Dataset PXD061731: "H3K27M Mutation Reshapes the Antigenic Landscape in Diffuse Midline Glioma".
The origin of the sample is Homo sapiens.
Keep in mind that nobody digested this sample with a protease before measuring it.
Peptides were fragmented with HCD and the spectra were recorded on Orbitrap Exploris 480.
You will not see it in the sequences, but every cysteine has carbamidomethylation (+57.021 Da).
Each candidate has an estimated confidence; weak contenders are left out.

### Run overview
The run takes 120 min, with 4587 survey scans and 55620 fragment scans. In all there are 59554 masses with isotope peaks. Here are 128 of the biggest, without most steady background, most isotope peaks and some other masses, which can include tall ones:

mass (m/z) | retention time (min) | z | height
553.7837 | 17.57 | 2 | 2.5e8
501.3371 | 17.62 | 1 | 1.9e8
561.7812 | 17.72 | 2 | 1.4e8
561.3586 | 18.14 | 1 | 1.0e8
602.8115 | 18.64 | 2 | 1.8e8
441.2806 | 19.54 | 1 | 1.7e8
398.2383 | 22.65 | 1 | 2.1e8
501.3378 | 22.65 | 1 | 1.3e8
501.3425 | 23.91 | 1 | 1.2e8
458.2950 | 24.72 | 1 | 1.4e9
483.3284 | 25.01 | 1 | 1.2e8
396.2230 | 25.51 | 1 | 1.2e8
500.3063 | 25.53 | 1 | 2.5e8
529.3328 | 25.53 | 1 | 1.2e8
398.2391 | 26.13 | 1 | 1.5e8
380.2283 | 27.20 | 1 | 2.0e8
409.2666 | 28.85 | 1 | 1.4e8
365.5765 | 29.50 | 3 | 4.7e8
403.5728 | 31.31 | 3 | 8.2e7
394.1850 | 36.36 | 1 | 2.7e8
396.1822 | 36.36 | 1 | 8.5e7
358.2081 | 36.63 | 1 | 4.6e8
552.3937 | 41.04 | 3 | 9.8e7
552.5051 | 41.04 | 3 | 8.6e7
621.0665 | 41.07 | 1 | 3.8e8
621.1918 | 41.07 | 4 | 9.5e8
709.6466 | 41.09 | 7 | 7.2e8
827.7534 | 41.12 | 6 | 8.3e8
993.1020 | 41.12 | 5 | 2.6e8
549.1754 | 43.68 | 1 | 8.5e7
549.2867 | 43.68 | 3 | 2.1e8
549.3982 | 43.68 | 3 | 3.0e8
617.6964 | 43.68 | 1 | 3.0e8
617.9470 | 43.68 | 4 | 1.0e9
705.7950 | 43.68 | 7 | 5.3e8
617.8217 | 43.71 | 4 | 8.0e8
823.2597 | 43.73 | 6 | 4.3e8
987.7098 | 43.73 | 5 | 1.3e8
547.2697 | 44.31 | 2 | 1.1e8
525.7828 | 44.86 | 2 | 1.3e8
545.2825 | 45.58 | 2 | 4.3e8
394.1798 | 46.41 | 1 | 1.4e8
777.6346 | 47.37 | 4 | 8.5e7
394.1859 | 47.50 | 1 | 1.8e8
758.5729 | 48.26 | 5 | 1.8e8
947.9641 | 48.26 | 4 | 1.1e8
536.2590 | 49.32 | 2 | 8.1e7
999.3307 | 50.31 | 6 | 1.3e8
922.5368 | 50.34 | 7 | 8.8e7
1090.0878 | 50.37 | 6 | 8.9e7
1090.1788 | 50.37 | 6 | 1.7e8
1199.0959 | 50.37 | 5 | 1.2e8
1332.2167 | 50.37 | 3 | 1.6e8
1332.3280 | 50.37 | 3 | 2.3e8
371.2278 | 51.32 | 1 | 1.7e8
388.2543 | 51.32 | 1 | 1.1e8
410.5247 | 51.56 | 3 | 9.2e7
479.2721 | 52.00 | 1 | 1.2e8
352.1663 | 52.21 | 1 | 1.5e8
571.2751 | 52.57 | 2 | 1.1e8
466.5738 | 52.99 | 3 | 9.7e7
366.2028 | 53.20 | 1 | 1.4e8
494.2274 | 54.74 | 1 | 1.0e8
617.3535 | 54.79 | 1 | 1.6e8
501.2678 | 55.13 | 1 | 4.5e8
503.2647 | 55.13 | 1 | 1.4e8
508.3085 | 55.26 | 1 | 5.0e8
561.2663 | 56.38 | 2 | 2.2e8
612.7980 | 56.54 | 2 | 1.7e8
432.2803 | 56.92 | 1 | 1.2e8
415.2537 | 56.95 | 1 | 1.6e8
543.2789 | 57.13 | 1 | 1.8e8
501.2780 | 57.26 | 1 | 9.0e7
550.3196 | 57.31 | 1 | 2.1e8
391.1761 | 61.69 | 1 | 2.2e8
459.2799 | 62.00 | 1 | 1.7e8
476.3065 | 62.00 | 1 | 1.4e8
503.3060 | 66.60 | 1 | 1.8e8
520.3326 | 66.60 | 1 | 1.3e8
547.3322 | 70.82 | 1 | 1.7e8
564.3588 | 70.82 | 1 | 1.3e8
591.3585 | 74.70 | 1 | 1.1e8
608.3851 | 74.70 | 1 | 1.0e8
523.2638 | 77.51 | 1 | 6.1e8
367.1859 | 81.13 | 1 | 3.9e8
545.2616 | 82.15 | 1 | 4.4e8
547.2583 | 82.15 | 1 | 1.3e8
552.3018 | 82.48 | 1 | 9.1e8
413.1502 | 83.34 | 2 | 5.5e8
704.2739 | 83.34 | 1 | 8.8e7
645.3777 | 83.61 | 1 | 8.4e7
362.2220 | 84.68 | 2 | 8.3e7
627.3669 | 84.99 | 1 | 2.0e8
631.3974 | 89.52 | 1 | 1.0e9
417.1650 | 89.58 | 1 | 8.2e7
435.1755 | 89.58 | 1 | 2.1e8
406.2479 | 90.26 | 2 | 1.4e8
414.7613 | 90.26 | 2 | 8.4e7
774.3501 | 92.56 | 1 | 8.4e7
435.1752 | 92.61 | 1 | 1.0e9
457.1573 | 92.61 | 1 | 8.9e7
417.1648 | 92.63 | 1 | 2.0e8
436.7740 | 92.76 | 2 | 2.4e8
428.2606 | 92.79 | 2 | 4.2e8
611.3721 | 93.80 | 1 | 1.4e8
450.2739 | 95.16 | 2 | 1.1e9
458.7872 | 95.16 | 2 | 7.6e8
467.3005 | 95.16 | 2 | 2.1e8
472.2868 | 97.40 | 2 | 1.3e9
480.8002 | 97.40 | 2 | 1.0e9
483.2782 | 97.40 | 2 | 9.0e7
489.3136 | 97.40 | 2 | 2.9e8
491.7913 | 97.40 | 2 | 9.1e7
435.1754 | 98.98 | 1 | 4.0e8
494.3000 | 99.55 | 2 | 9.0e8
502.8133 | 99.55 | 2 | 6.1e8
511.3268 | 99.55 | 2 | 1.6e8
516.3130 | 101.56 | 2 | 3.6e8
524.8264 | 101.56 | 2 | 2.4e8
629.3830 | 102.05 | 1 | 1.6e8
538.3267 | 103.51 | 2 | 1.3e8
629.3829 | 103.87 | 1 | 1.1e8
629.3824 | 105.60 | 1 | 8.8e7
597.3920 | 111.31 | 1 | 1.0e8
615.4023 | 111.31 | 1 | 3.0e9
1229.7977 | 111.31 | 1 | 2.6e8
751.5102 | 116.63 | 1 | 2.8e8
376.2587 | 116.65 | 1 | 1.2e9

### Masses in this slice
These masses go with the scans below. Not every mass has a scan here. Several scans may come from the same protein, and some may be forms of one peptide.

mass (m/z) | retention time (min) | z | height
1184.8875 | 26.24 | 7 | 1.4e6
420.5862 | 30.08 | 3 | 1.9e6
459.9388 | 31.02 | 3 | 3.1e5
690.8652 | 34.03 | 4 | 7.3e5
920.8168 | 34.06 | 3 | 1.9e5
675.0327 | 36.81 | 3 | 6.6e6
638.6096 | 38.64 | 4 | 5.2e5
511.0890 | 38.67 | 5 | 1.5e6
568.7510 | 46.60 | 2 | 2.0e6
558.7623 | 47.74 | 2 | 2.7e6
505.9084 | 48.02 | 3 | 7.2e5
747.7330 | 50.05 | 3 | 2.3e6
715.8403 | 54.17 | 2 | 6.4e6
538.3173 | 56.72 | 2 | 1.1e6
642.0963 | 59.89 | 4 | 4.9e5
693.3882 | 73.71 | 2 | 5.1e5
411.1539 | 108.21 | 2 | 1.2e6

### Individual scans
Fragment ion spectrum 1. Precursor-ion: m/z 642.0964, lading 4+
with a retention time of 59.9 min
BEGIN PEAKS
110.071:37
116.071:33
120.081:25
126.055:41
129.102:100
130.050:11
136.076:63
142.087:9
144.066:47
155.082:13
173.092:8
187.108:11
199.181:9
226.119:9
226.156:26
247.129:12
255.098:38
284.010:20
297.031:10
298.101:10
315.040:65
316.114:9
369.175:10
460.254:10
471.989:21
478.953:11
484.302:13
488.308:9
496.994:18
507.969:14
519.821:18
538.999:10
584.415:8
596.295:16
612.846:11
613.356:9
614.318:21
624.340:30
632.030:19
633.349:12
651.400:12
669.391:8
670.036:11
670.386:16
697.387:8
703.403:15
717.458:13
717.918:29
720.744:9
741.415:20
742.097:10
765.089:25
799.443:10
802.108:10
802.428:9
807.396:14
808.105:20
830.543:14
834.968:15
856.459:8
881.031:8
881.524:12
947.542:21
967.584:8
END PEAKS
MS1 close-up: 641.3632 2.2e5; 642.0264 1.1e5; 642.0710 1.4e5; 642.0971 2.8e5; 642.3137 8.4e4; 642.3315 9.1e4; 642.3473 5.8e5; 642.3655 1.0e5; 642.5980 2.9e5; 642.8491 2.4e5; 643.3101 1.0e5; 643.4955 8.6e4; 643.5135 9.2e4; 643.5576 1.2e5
Annotated peaks: 110.071 -> imm H; 116.071 -> a1; 136.076 -> imm Y; 144.066 -> b1; 226.156 -> int PK; 247.129 -> y2; 255.098 -> b2-H2O; 298.101 -> int EAD-H2O; 316.114 -> int EAD; 460.254 -> int PKAY; 478.953 -> y13^3+; 484.302 -> y8^2+; 488.308 -> y4; 519.821 -> y9^2+; 612.846 -> y11^2+; 632.030 -> y17^3+; 669.391 -> y12^2+; 670.036 -> y18^3+; 717.458 -> y6; 717.918 -> y13^2+; 741.415 -> y20^3+; 765.089 -> y21^3+; 799.443 -> y14^2+; 808.105 -> y22^3+; 830.543 -> y7; 834.968 -> y15^2+; 947.542 -> y17^2+; 967.584 -> y8
Putative peptide: (ac)-TEADVNPKAYPLADAHLTKKLLD
Probability correct: 99%
Protein: NHP2-like protein 1 (SNU13, P55769)

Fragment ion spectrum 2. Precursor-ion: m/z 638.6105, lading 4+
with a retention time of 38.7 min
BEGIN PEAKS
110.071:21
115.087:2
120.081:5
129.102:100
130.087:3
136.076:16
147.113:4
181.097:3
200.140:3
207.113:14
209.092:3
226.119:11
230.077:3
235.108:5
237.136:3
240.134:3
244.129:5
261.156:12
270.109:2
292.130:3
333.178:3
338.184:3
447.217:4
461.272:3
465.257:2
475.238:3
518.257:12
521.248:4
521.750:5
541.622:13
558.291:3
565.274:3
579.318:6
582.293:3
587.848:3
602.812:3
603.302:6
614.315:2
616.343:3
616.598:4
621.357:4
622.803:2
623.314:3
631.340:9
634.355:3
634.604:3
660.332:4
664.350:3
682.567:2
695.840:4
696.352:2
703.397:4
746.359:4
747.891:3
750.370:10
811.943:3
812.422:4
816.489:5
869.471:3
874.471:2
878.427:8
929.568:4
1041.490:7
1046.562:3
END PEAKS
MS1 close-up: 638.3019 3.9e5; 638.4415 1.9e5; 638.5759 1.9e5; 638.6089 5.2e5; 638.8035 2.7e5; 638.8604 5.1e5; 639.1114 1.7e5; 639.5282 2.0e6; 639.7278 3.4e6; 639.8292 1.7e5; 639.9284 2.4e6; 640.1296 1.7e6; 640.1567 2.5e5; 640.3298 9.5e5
Annotated peaks: 110.071 -> imm H; 200.140 -> b5^3+; 333.178 -> y3; 461.272 -> y4; 465.257 -> b8^2+; 541.622 -> b14^3+; 558.291 -> b10^2+; 579.318 -> b15^3+; 622.803 -> b11^2+; 634.355 -> precursor-NH3^4+; 634.604 -> precursor-NH3^4+ M+1; 703.397 -> y6; 747.891 -> b13^2+; 816.489 -> y7; 869.471 -> y15^2+; 929.568 -> y8
Putative peptide: IRVKTSEDADELHKILLEKKDA
Probability correct: 99%
Protein: Nuclear pore complex protein Nup50 (NUP50, Q9UKX7)

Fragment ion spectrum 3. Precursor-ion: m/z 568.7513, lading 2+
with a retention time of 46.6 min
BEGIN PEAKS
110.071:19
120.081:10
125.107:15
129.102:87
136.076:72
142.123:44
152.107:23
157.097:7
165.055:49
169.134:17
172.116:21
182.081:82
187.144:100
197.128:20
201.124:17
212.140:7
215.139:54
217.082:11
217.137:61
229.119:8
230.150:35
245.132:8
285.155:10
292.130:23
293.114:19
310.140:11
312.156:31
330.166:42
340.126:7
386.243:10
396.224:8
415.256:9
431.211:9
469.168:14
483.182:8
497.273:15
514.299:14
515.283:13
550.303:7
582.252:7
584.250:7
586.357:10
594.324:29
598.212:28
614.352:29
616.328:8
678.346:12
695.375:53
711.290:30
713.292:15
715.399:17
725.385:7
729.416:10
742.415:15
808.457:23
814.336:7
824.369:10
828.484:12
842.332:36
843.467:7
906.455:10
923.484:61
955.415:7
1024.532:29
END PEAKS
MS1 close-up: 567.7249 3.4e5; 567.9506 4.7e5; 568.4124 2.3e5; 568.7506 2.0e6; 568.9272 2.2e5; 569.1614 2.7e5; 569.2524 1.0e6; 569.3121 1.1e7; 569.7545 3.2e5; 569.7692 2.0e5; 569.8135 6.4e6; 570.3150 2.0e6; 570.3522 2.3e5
Annotated peaks: 110.071 -> imm H; 136.076 -> imm Y; 182.081 -> y1; 217.137 -> a2; 245.132 -> b2; 340.126 -> int DSH; 469.168 -> int DSHE; 483.182 -> int SHEE; 584.250 -> b5; 713.292 -> b6; 814.336 -> a7; 842.332 -> b7; 955.415 -> b8
Putative peptide: MLDSHEELY
Probability correct: 99%
Protein: Cytoplasmic dynein 1 heavy chain 1 (DYNC1H1, Q14204)

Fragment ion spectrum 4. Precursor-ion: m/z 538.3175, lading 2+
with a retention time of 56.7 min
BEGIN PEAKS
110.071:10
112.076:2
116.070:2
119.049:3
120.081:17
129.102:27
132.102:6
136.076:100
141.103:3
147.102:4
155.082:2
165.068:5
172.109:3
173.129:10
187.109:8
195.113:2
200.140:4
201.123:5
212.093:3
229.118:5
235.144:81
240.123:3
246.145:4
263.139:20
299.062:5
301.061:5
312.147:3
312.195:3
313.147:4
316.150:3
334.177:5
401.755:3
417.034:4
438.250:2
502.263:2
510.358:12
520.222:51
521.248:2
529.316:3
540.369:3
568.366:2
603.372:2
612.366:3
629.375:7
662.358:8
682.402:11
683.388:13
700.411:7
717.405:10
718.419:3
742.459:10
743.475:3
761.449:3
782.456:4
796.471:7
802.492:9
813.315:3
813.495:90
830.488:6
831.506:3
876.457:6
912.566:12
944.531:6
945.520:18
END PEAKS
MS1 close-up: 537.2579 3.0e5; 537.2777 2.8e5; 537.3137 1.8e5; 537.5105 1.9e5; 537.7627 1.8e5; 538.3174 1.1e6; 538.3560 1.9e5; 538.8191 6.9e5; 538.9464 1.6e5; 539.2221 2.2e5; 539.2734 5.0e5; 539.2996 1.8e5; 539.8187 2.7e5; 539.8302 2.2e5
Annotated peaks: 132.102 -> y1; 136.076 -> imm Y; 229.118 -> y2-NH3; 235.144 -> a2; 246.145 -> y2; 263.139 -> b2; 334.177 -> b3; 529.316 -> precursor-H2O^2+; 629.375 -> y5; 717.405 -> b6; 742.459 -> y6; 796.471 -> y7-NH3; 802.492 -> a7; 813.495 -> y7; 830.488 -> b7; 912.566 -> y8; 944.531 -> b8
Putative peptide: YVALRNINL
Probability correct: 99%
Protein: AP-1 complex subunit beta-1 (AP1B1, Q10567) (or a close relative)

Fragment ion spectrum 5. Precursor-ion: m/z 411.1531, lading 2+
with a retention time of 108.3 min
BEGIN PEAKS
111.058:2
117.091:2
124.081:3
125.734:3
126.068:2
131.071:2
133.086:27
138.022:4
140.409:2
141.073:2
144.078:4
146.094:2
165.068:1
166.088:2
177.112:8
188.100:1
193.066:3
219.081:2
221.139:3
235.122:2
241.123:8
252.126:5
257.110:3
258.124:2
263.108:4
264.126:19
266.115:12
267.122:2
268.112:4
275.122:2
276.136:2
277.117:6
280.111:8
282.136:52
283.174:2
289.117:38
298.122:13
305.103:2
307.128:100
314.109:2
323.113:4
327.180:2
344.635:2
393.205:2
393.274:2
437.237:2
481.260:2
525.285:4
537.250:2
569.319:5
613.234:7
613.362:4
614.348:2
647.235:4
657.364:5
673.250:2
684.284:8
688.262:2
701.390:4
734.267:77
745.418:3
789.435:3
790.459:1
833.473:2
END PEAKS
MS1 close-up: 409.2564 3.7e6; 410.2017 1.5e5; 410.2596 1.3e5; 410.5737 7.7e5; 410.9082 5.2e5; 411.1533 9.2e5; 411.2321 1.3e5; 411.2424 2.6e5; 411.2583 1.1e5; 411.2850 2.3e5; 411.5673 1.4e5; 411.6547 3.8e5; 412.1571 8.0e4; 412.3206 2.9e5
Annotated peaks: none made
Putative peptide: unassigned

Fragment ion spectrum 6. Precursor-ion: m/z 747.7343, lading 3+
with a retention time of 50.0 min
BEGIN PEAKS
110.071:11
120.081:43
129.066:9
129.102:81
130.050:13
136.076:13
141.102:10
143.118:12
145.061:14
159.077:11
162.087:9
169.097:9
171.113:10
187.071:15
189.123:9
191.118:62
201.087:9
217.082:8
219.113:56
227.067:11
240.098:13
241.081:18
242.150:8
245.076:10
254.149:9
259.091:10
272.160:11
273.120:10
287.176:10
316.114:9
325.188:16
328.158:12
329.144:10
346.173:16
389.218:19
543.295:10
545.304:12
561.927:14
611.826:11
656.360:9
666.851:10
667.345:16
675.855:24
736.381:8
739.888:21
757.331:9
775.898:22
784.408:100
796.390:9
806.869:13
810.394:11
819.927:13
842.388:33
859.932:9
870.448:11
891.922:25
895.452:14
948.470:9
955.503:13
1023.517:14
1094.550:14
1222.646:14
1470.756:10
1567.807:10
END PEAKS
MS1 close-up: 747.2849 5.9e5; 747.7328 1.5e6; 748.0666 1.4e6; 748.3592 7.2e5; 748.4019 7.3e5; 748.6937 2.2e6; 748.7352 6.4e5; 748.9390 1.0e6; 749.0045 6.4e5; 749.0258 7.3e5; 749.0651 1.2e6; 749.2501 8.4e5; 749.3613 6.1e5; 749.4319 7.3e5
Annotated peaks: 120.081 -> imm F; 191.118 -> a2; 201.087 -> y2-NH3; 219.113 -> b2; 254.149 -> int GLT-H2O; 272.160 -> int GLT; 329.144 -> y3-NH3; 346.173 -> y3; 389.218 -> b4; 545.304 -> y5; 775.898 -> y15-NH3^2+; 784.408 -> y15^2+; 819.927 -> y16^2+; 870.448 -> y17^2+; 955.503 -> y19^2+; 1470.756 -> y14; 1567.807 -> y15
Putative peptide: AFLGLTAPPGSKEAEVQAKQQA
Probability correct: 90%
Protein: Adapter SH3BGRL (SH3BGRL, O75368)

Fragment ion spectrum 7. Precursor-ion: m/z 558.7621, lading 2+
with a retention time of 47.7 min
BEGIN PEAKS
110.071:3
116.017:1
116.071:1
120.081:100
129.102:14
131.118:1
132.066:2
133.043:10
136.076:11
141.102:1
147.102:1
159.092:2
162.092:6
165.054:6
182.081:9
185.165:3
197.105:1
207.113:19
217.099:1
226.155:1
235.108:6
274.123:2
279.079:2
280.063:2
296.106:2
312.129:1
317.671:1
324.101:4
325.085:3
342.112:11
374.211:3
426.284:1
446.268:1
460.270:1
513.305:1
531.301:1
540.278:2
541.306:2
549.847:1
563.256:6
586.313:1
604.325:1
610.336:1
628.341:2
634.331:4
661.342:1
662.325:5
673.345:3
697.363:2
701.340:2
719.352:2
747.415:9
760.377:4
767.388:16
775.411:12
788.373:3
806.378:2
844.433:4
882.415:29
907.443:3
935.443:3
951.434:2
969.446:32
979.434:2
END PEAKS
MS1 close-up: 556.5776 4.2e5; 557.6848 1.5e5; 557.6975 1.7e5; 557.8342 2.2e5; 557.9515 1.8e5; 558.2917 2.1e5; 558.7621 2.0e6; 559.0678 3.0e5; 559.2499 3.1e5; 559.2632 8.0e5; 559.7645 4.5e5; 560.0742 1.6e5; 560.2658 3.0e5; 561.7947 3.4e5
Annotated peaks: 120.081 -> imm F; 133.043 -> imm C(cam); 136.076 -> imm Y; 182.081 -> y1; 207.113 -> a2; 217.099 -> b2-H2O; 235.108 -> b2; 274.123 -> int LC; 324.101 -> y2-H2O; 342.112 -> y2; 426.284 -> int GRVL; 563.256 -> b5; 634.331 -> a6; 662.325 -> b6; 747.415 -> a7; 767.388 -> y6; 775.411 -> b7; 882.415 -> y7; 907.443 -> a8; 935.443 -> b8; 951.434 -> y8-H2O; 969.446 -> y8
Putative peptide: FSDGRVLCY
Probability correct: 99%
Protein: Abnormal spindle-like microcephaly-associated protein (ASPM, Q8IZT6)

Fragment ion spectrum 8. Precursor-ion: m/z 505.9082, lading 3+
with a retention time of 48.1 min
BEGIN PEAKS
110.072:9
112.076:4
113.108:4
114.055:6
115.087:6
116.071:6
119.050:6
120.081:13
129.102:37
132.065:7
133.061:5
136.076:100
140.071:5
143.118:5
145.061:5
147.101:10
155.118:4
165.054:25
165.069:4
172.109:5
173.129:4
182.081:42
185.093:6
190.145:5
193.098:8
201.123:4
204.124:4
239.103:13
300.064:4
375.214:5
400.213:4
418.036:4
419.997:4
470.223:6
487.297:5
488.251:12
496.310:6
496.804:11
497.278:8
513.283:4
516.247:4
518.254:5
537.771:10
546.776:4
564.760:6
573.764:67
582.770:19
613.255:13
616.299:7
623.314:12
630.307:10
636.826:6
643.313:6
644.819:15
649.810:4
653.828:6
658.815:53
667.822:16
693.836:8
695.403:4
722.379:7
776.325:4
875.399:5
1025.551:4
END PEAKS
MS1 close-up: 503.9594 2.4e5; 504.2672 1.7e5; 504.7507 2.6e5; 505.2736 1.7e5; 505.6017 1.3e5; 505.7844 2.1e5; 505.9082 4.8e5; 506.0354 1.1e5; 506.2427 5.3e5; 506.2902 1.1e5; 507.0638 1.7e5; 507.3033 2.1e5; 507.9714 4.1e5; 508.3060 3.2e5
Annotated peaks: 136.076 -> imm Y; 182.081 -> y1; 239.103 -> y2; 488.251 -> a4; 516.247 -> b4; 573.764 -> b9-H2O^2+; 582.770 -> b9^2+; 613.255 -> b5-H2O; 623.314 -> y5; 630.307 -> b10-H2O^2+; 643.313 -> y10^2+; 658.815 -> b11-H2O^2+; 667.822 -> b11^2+; 693.836 -> y11^2+; 722.379 -> y6; 776.325 -> b6-H2O; 875.399 -> b7-H2O
Putative peptide: ETERDYVRDLGY
Probability correct: 99%
Protein: Triple functional domain protein (TRIO, O75962)

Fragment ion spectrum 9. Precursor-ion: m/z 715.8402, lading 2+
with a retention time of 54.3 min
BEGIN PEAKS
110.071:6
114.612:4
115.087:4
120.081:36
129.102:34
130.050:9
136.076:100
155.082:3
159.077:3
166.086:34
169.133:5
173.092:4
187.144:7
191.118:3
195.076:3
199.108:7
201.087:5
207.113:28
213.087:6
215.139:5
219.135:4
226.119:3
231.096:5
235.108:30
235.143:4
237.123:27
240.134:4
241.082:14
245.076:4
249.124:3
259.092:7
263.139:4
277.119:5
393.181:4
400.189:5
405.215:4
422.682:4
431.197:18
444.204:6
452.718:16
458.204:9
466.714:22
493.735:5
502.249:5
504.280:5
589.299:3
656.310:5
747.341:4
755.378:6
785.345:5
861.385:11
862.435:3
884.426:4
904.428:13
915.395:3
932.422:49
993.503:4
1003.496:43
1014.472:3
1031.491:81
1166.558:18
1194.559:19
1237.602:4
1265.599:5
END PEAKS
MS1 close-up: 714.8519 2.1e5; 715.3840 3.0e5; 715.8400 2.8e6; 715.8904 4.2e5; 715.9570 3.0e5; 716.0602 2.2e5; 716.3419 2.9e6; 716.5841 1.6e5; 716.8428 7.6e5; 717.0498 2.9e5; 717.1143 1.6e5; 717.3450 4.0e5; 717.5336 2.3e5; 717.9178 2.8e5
Annotated peaks: 120.081 -> imm F; 136.076 -> imm Y; 166.086 -> y1; 173.092 -> int EA-CO; 201.087 -> int EA; 207.113 -> int YA-CO; 235.108 -> int YA; 235.143 -> int VY-CO; 237.123 -> y2; 249.124 -> a2; 263.139 -> int VY; 277.119 -> b2; 400.189 -> y3; 405.215 -> int AVYA; 422.682 -> b7-NH3^2+; 431.197 -> b7^2+; 458.204 -> b8-NH3^2+; 466.714 -> b8^2+; 747.341 -> b6; 861.385 -> b7; 904.428 -> a8; 915.395 -> b8-NH3; 932.422 -> b8; 1003.496 -> a9; 1014.472 -> b9-NH3; 1031.491 -> b9; 1166.558 -> a10; 1194.559 -> b10; 1237.602 -> a11; 1265.599 -> b11
Putative peptide: FEARENNAVYAF
Probability correct: 99%
Protein: Adapter SH3BGRL (SH3BGRL, O75368)

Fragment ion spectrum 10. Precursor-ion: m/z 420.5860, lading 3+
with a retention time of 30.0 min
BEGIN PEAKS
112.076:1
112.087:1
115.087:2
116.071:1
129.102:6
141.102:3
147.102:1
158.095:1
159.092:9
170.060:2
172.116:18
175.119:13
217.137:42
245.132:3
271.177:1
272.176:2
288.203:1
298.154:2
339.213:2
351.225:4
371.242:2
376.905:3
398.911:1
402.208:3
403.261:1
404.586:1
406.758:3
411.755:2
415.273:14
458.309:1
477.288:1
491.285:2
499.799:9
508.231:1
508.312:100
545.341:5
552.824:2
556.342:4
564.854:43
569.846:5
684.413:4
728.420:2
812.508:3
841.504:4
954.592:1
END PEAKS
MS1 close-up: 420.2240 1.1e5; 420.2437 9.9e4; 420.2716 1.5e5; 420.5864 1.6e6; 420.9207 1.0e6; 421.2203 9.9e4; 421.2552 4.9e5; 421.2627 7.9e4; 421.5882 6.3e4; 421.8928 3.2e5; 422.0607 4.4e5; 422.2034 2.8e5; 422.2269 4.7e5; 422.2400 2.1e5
Annotated peaks: 112.087 -> imm R-NH3; 159.092 -> imm W; 175.119 -> y1; 217.137 -> a2; 245.132 -> b2; 271.177 -> y2-NH3; 288.203 -> y2; 339.213 -> y8^3+; 351.225 -> y6^2+; 376.905 -> y9^3+; 406.758 -> y7-NH3^2+; 415.273 -> y7^2+; 458.309 -> y4; 499.799 -> y8-NH3^2+; 508.312 -> y8^2+; 545.341 -> y5; 556.342 -> y9-NH3^2+; 564.854 -> y9^2+; 684.413 -> y6-NH3; 812.508 -> y7-NH3
Putative peptide: MIWKRSAVLR
Probability correct: 99%
Protein: Cell adhesion molecule 2 (CADM2, Q8N3J6)

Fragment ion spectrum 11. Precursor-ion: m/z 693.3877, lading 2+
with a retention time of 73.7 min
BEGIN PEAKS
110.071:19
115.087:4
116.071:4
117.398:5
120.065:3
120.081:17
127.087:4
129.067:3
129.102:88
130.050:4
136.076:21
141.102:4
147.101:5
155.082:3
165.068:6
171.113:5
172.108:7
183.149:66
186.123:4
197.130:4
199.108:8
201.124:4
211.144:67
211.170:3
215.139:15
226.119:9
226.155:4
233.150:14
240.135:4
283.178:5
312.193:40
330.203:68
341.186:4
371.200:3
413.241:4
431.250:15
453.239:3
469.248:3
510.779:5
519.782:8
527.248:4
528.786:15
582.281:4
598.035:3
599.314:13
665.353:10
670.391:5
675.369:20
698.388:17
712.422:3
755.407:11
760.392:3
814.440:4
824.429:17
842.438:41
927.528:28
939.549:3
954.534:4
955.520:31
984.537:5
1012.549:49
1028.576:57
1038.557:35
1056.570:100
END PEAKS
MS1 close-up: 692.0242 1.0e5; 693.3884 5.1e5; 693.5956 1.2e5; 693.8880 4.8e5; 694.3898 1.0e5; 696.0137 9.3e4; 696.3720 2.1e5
Annotated peaks: 120.065 -> y1; 171.113 -> int TP-CO; 183.149 -> int PL-CO; 199.108 -> int TP; 201.124 -> int SI; 211.144 -> int PL; 215.139 -> y2-H2O; 233.150 -> y2; 312.193 -> y3-H2O; 330.203 -> y3; 341.186 -> b6-NH3^2+; 371.200 -> b3; 413.241 -> y4-H2O; 431.250 -> y4; 519.782 -> b10-H2O^2+; 528.786 -> b10^2+; 599.314 -> b5; 670.391 -> a6; 698.388 -> b6; 755.407 -> b7; 814.440 -> a8; 824.429 -> b8-H2O; 842.438 -> b8; 927.528 -> a9; 955.520 -> b9; 1028.576 -> a10; 1038.557 -> b10-H2O; 1056.570 -> b10
Putative peptide: (ac)-ATRVEVGSITPLT
Probability correct: 99%
Protein: Uncharacterized protein KIAA1671 (KIAA1671, Q9BY89)

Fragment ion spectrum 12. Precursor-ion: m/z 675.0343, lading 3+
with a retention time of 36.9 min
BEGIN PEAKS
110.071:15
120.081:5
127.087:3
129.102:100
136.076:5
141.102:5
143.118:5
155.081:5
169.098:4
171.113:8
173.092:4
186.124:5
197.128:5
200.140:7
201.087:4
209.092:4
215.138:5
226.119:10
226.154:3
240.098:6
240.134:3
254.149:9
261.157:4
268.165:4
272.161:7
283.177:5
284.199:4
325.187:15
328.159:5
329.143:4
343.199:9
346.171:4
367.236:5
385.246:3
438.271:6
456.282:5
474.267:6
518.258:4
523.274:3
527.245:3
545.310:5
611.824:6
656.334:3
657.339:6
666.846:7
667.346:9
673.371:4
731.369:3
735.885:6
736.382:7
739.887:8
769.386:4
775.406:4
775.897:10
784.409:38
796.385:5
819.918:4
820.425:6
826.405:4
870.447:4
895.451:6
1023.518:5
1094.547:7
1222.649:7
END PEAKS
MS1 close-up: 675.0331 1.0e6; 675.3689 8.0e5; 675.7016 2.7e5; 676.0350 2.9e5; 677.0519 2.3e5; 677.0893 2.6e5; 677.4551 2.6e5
Against scan 6, this peptide measures about 218.10 Da lighter. Recurring here: scan 6's y3, y5, y15^2+, y16^2+ and y17^2+. Moved by the same mass: that scan's b4 to 171.113 (b2 here).
Annotated peaks: 143.118 -> a2; 171.113 -> b2; 201.087 -> y2-NH3; 254.149 -> int GLT-H2O; 272.161 -> int GLT; 284.199 -> b3; 328.159 -> y3-H2O; 329.143 -> y3-NH3; 343.199 -> int GLTA; 346.171 -> y3; 367.236 -> b4-H2O; 385.246 -> b4; 438.271 -> b5-H2O; 456.282 -> b5; 474.267 -> y4; 545.310 -> y5; 656.334 -> y6-NH3; 667.346 -> b14-NH3^2+; 673.371 -> y6; 731.369 -> b15-NH3^2+; 735.885 -> y14^2+; 736.382 -> y14^2+ M+1; 739.887 -> b15^2+; 775.406 -> b16^2+; 775.897 -> y15-NH3^2+; 784.409 -> y15^2+; 819.918 -> y16^2+; 820.425 -> y16^2+ M+1; 870.447 -> y17^2+
Putative peptide: LGLTAPPGSKEAEVQAKQQA
Probability correct: 90%
Protein: Adapter SH3BGRL (SH3BGRL, O75368)

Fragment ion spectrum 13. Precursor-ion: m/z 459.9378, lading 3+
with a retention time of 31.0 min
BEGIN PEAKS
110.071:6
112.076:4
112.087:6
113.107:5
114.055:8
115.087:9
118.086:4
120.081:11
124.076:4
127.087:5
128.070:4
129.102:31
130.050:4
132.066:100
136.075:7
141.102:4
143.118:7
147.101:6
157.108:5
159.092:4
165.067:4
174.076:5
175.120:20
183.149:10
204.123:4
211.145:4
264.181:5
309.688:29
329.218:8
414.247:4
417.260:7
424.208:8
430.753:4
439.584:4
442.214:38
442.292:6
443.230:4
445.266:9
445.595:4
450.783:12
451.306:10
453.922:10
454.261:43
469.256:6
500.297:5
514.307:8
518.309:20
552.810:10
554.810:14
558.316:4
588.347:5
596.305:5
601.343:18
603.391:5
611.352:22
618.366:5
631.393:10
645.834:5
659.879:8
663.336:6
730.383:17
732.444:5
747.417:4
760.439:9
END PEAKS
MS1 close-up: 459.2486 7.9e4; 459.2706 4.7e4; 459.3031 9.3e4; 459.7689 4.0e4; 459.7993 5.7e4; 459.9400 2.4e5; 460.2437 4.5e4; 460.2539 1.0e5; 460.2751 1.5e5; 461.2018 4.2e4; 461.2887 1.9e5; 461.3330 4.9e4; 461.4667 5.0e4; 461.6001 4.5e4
Annotated peaks: 112.087 -> imm R-NH3; 120.081 -> imm F; 127.087 -> b2-NH3^2+; 157.108 -> y1-H2O; 175.120 -> y1; 309.688 -> y5^2+; 417.260 -> b3; 430.753 -> y7^2+; 454.261 -> precursor-NH3^3+; 500.297 -> b4-H2O; 514.307 -> y4-NH3; 518.309 -> b4; 552.810 -> b9^2+; 554.810 -> y9^2+; 601.343 -> y5-NH3; 611.352 -> y10^2+; 618.366 -> y5; 631.393 -> b5; 730.383 -> y6-NH3; 732.444 -> a6; 747.417 -> y6; 760.439 -> b6
Putative peptide: RIFTIESTRVR
Probability correct: 99%
Protein: Cytoplasmic dynein 1 heavy chain 1 (DYNC1H1, Q14204)

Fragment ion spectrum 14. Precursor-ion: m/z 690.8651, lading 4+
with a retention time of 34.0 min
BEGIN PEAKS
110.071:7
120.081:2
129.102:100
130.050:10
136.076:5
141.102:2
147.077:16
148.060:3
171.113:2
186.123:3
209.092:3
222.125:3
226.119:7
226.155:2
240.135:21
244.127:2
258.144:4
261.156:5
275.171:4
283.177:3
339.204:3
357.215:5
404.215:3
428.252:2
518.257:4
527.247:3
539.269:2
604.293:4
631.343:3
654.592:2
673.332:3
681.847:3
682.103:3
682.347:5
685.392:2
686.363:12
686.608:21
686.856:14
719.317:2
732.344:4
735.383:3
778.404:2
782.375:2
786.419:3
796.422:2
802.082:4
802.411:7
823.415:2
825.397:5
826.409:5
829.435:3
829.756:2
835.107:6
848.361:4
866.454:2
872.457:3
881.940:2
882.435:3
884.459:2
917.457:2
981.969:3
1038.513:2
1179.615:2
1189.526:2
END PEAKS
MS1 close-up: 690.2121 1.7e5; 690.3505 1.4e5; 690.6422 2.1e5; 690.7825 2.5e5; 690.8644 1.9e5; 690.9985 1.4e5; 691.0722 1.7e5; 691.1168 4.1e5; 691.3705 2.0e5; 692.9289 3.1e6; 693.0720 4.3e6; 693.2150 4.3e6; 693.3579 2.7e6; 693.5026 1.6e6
Annotated peaks: 130.050 -> y1-NH3; 147.077 -> y1; 171.113 -> int VA; 240.135 -> b2-H2O; 258.144 -> b2; 275.171 -> y2; 339.204 -> b3-H2O; 357.215 -> b3; 404.215 -> y3; 428.252 -> b4; 604.293 -> y5; 685.392 -> b6; 686.363 -> precursor-H2O^4+; 686.608 -> precursor-NH3^4+; 686.856 -> precursor-NH3^4+ M+1; 719.317 -> y6; 732.344 -> y12^2+; 735.383 -> y19^3+; 778.404 -> y20^3+; 786.419 -> b21^3+; 802.082 -> y21^3+; 802.411 -> y21^3+ M+1; 825.397 -> y14^2+; 829.435 -> b22^3+; 835.107 -> y22^3+; 848.361 -> y7; 881.940 -> y15^2+; 882.435 -> y15^2+ M+1; 884.459 -> b16-NH3^2+; 917.457 -> y16^2+; 981.969 -> y17^2+; 1038.513 -> y18^2+; 1189.526 -> y10-NH3
Putative peptide: EKVAEKLEALSVKEETKEDAEEKQ
Probability correct: 90%
Protein: Ran-specific GTPase-activating protein (RANBP1, P43487)

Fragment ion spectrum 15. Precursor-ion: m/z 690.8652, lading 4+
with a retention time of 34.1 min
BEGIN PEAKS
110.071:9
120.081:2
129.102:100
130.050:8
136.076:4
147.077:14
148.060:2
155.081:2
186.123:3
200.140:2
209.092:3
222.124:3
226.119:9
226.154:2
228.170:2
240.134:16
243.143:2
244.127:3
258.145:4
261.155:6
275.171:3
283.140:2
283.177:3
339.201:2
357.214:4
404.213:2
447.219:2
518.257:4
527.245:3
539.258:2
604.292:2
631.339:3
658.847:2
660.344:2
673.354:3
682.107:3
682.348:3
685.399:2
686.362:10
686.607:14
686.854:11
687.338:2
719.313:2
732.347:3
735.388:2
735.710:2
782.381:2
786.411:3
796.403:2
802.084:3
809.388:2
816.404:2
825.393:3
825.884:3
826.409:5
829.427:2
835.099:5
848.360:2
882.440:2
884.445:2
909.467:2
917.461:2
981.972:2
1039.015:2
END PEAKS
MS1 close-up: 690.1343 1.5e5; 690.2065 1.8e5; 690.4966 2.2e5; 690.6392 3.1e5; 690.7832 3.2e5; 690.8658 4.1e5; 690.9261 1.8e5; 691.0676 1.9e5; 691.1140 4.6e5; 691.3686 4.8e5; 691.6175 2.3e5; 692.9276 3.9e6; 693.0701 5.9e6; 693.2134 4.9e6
The same precursor as scan 14 and at about the same time. Recurring here: scan 14's y7, y12^2+, y14^2+, y16^2+, y17^2+, y19^3+, y21^3+ and y22^3+.
Annotated peaks: 130.050 -> y1-NH3; 147.077 -> y1; 240.134 -> b2-H2O; 258.145 -> b2; 275.171 -> y2; 339.201 -> b3-H2O; 357.214 -> b3; 404.213 -> y3; 539.258 -> y9^2+; 604.292 -> y5; 685.399 -> b6; 686.362 -> precursor-H2O^4+; 686.607 -> precursor-NH3^4+; 686.854 -> precursor-NH3^4+ M+1; 719.313 -> y6; 732.347 -> y12^2+; 735.388 -> y19^3+; 786.411 -> b21^3+; 802.084 -> y21^3+; 816.404 -> y14-H2O^2+; 825.393 -> y14^2+; 829.427 -> b22^3+; 835.099 -> y22^3+; 848.360 -> y7; 917.461 -> y16^2+; 981.972 -> y17^2+
Putative peptide: EKVAEKLEALSVKEETKEDAEEKQ
Probability correct: 90%
Protein: Ran-specific GTPase-activating protein (RANBP1, P43487)

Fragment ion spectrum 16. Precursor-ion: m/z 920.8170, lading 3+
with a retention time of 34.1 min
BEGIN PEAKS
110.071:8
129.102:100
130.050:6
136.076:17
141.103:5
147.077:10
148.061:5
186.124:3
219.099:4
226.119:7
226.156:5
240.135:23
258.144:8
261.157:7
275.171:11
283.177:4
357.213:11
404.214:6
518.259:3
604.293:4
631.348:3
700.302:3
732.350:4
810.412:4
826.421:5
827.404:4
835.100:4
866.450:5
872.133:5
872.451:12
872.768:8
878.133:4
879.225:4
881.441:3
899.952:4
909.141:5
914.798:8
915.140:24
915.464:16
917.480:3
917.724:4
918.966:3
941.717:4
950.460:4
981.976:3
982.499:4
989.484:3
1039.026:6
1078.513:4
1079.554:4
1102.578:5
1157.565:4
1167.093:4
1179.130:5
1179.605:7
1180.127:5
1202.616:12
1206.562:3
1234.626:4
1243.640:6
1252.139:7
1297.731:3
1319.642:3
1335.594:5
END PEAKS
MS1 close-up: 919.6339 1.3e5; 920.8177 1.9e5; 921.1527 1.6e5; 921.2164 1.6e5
The same neutral mass as scan 14, at another charge and at about the same time. Recurring here: that scan's b3, y1, y2, y3, y5, y12^2+, y17^2+ and y22^3+.
Annotated peaks: 130.050 -> y1-NH3; 147.077 -> y1; 240.135 -> b2-H2O; 258.144 -> b2; 275.171 -> y2; 357.213 -> b3; 404.214 -> y3; 604.293 -> y5; 732.350 -> y12^2+; 835.100 -> y22^3+; 914.798 -> precursor-H2O^3+; 915.140 -> precursor-NH3^3+; 981.976 -> y17^2+; 1102.578 -> y19^2+; 1167.093 -> y20^2+; 1179.130 -> b21^2+; 1202.616 -> y21^2+; 1206.562 -> y10; 1234.626 -> b22-H2O^2+; 1243.640 -> b22^2+; 1252.139 -> y22^2+; 1297.731 -> b12; 1335.594 -> y11
Putative peptide: EKVAEKLEALSVKEETKEDAEEKQ
Probability correct: 99%
Protein: Ran-specific GTPase-activating protein (RANBP1, P43487)

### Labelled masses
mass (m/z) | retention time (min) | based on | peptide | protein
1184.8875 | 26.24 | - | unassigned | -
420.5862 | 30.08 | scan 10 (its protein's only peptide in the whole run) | MIWKRSAVLR | CADM2 (rests on one peptide)
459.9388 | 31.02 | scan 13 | RIFTIESTRVR | DYNC1H1
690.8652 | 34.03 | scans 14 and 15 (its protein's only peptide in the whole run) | EKVAEKLEALSVKEETKEDAEEKQ | RANBP1 (rests on one peptide)
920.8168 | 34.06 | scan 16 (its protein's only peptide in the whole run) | EKVAEKLEALSVKEETKEDAEEKQ | RANBP1 (rests on one peptide)
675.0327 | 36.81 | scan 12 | LGLTAPPGSKEAEVQAKQQA | SH3BGRL
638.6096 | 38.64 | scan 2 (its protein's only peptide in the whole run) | IRVKTSEDADELHKILLEKKDA | NUP50 (rests on one peptide)
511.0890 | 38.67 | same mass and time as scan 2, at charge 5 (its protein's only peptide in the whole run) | IRVKTSEDADELHKILLEKKDA | NUP50 (rests on one peptide)
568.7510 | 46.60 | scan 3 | MLDSHEELY | DYNC1H1
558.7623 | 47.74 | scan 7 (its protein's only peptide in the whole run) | FSDGRVLCY | ASPM (rests on one peptide)
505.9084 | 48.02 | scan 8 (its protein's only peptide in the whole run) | ETERDYVRDLGY | TRIO (rests on one peptide)
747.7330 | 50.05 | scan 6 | AFLGLTAPPGSKEAEVQAKQQA | SH3BGRL
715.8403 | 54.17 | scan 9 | FEARENNAVYAF | SH3BGRL
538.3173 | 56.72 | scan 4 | YVALRNINL | AP1B1 (or a close relative)
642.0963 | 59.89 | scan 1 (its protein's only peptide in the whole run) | (ac)-TEADVNPKAYPLADAHLTKKLLD | SNU13 (rests on one peptide)
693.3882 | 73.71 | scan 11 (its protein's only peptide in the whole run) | (ac)-ATRVEVGSITPLT | KIAA1671 (rests on one peptide)
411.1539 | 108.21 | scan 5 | unassigned | -

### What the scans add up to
- Scans 3 and 13: 2 peptides of Cytoplasmic dynein 1 heavy chain 1 (DYNC1H1, Q14204). These scans cover residues 716-726 and 3043-3051 of its 4646 residues.
- Scans 6, 9 and 12: 3 peptides of Adapter SH3BGRL (SH3BGRL, O75368). These scans cover residues 83-114 of its 114 residues.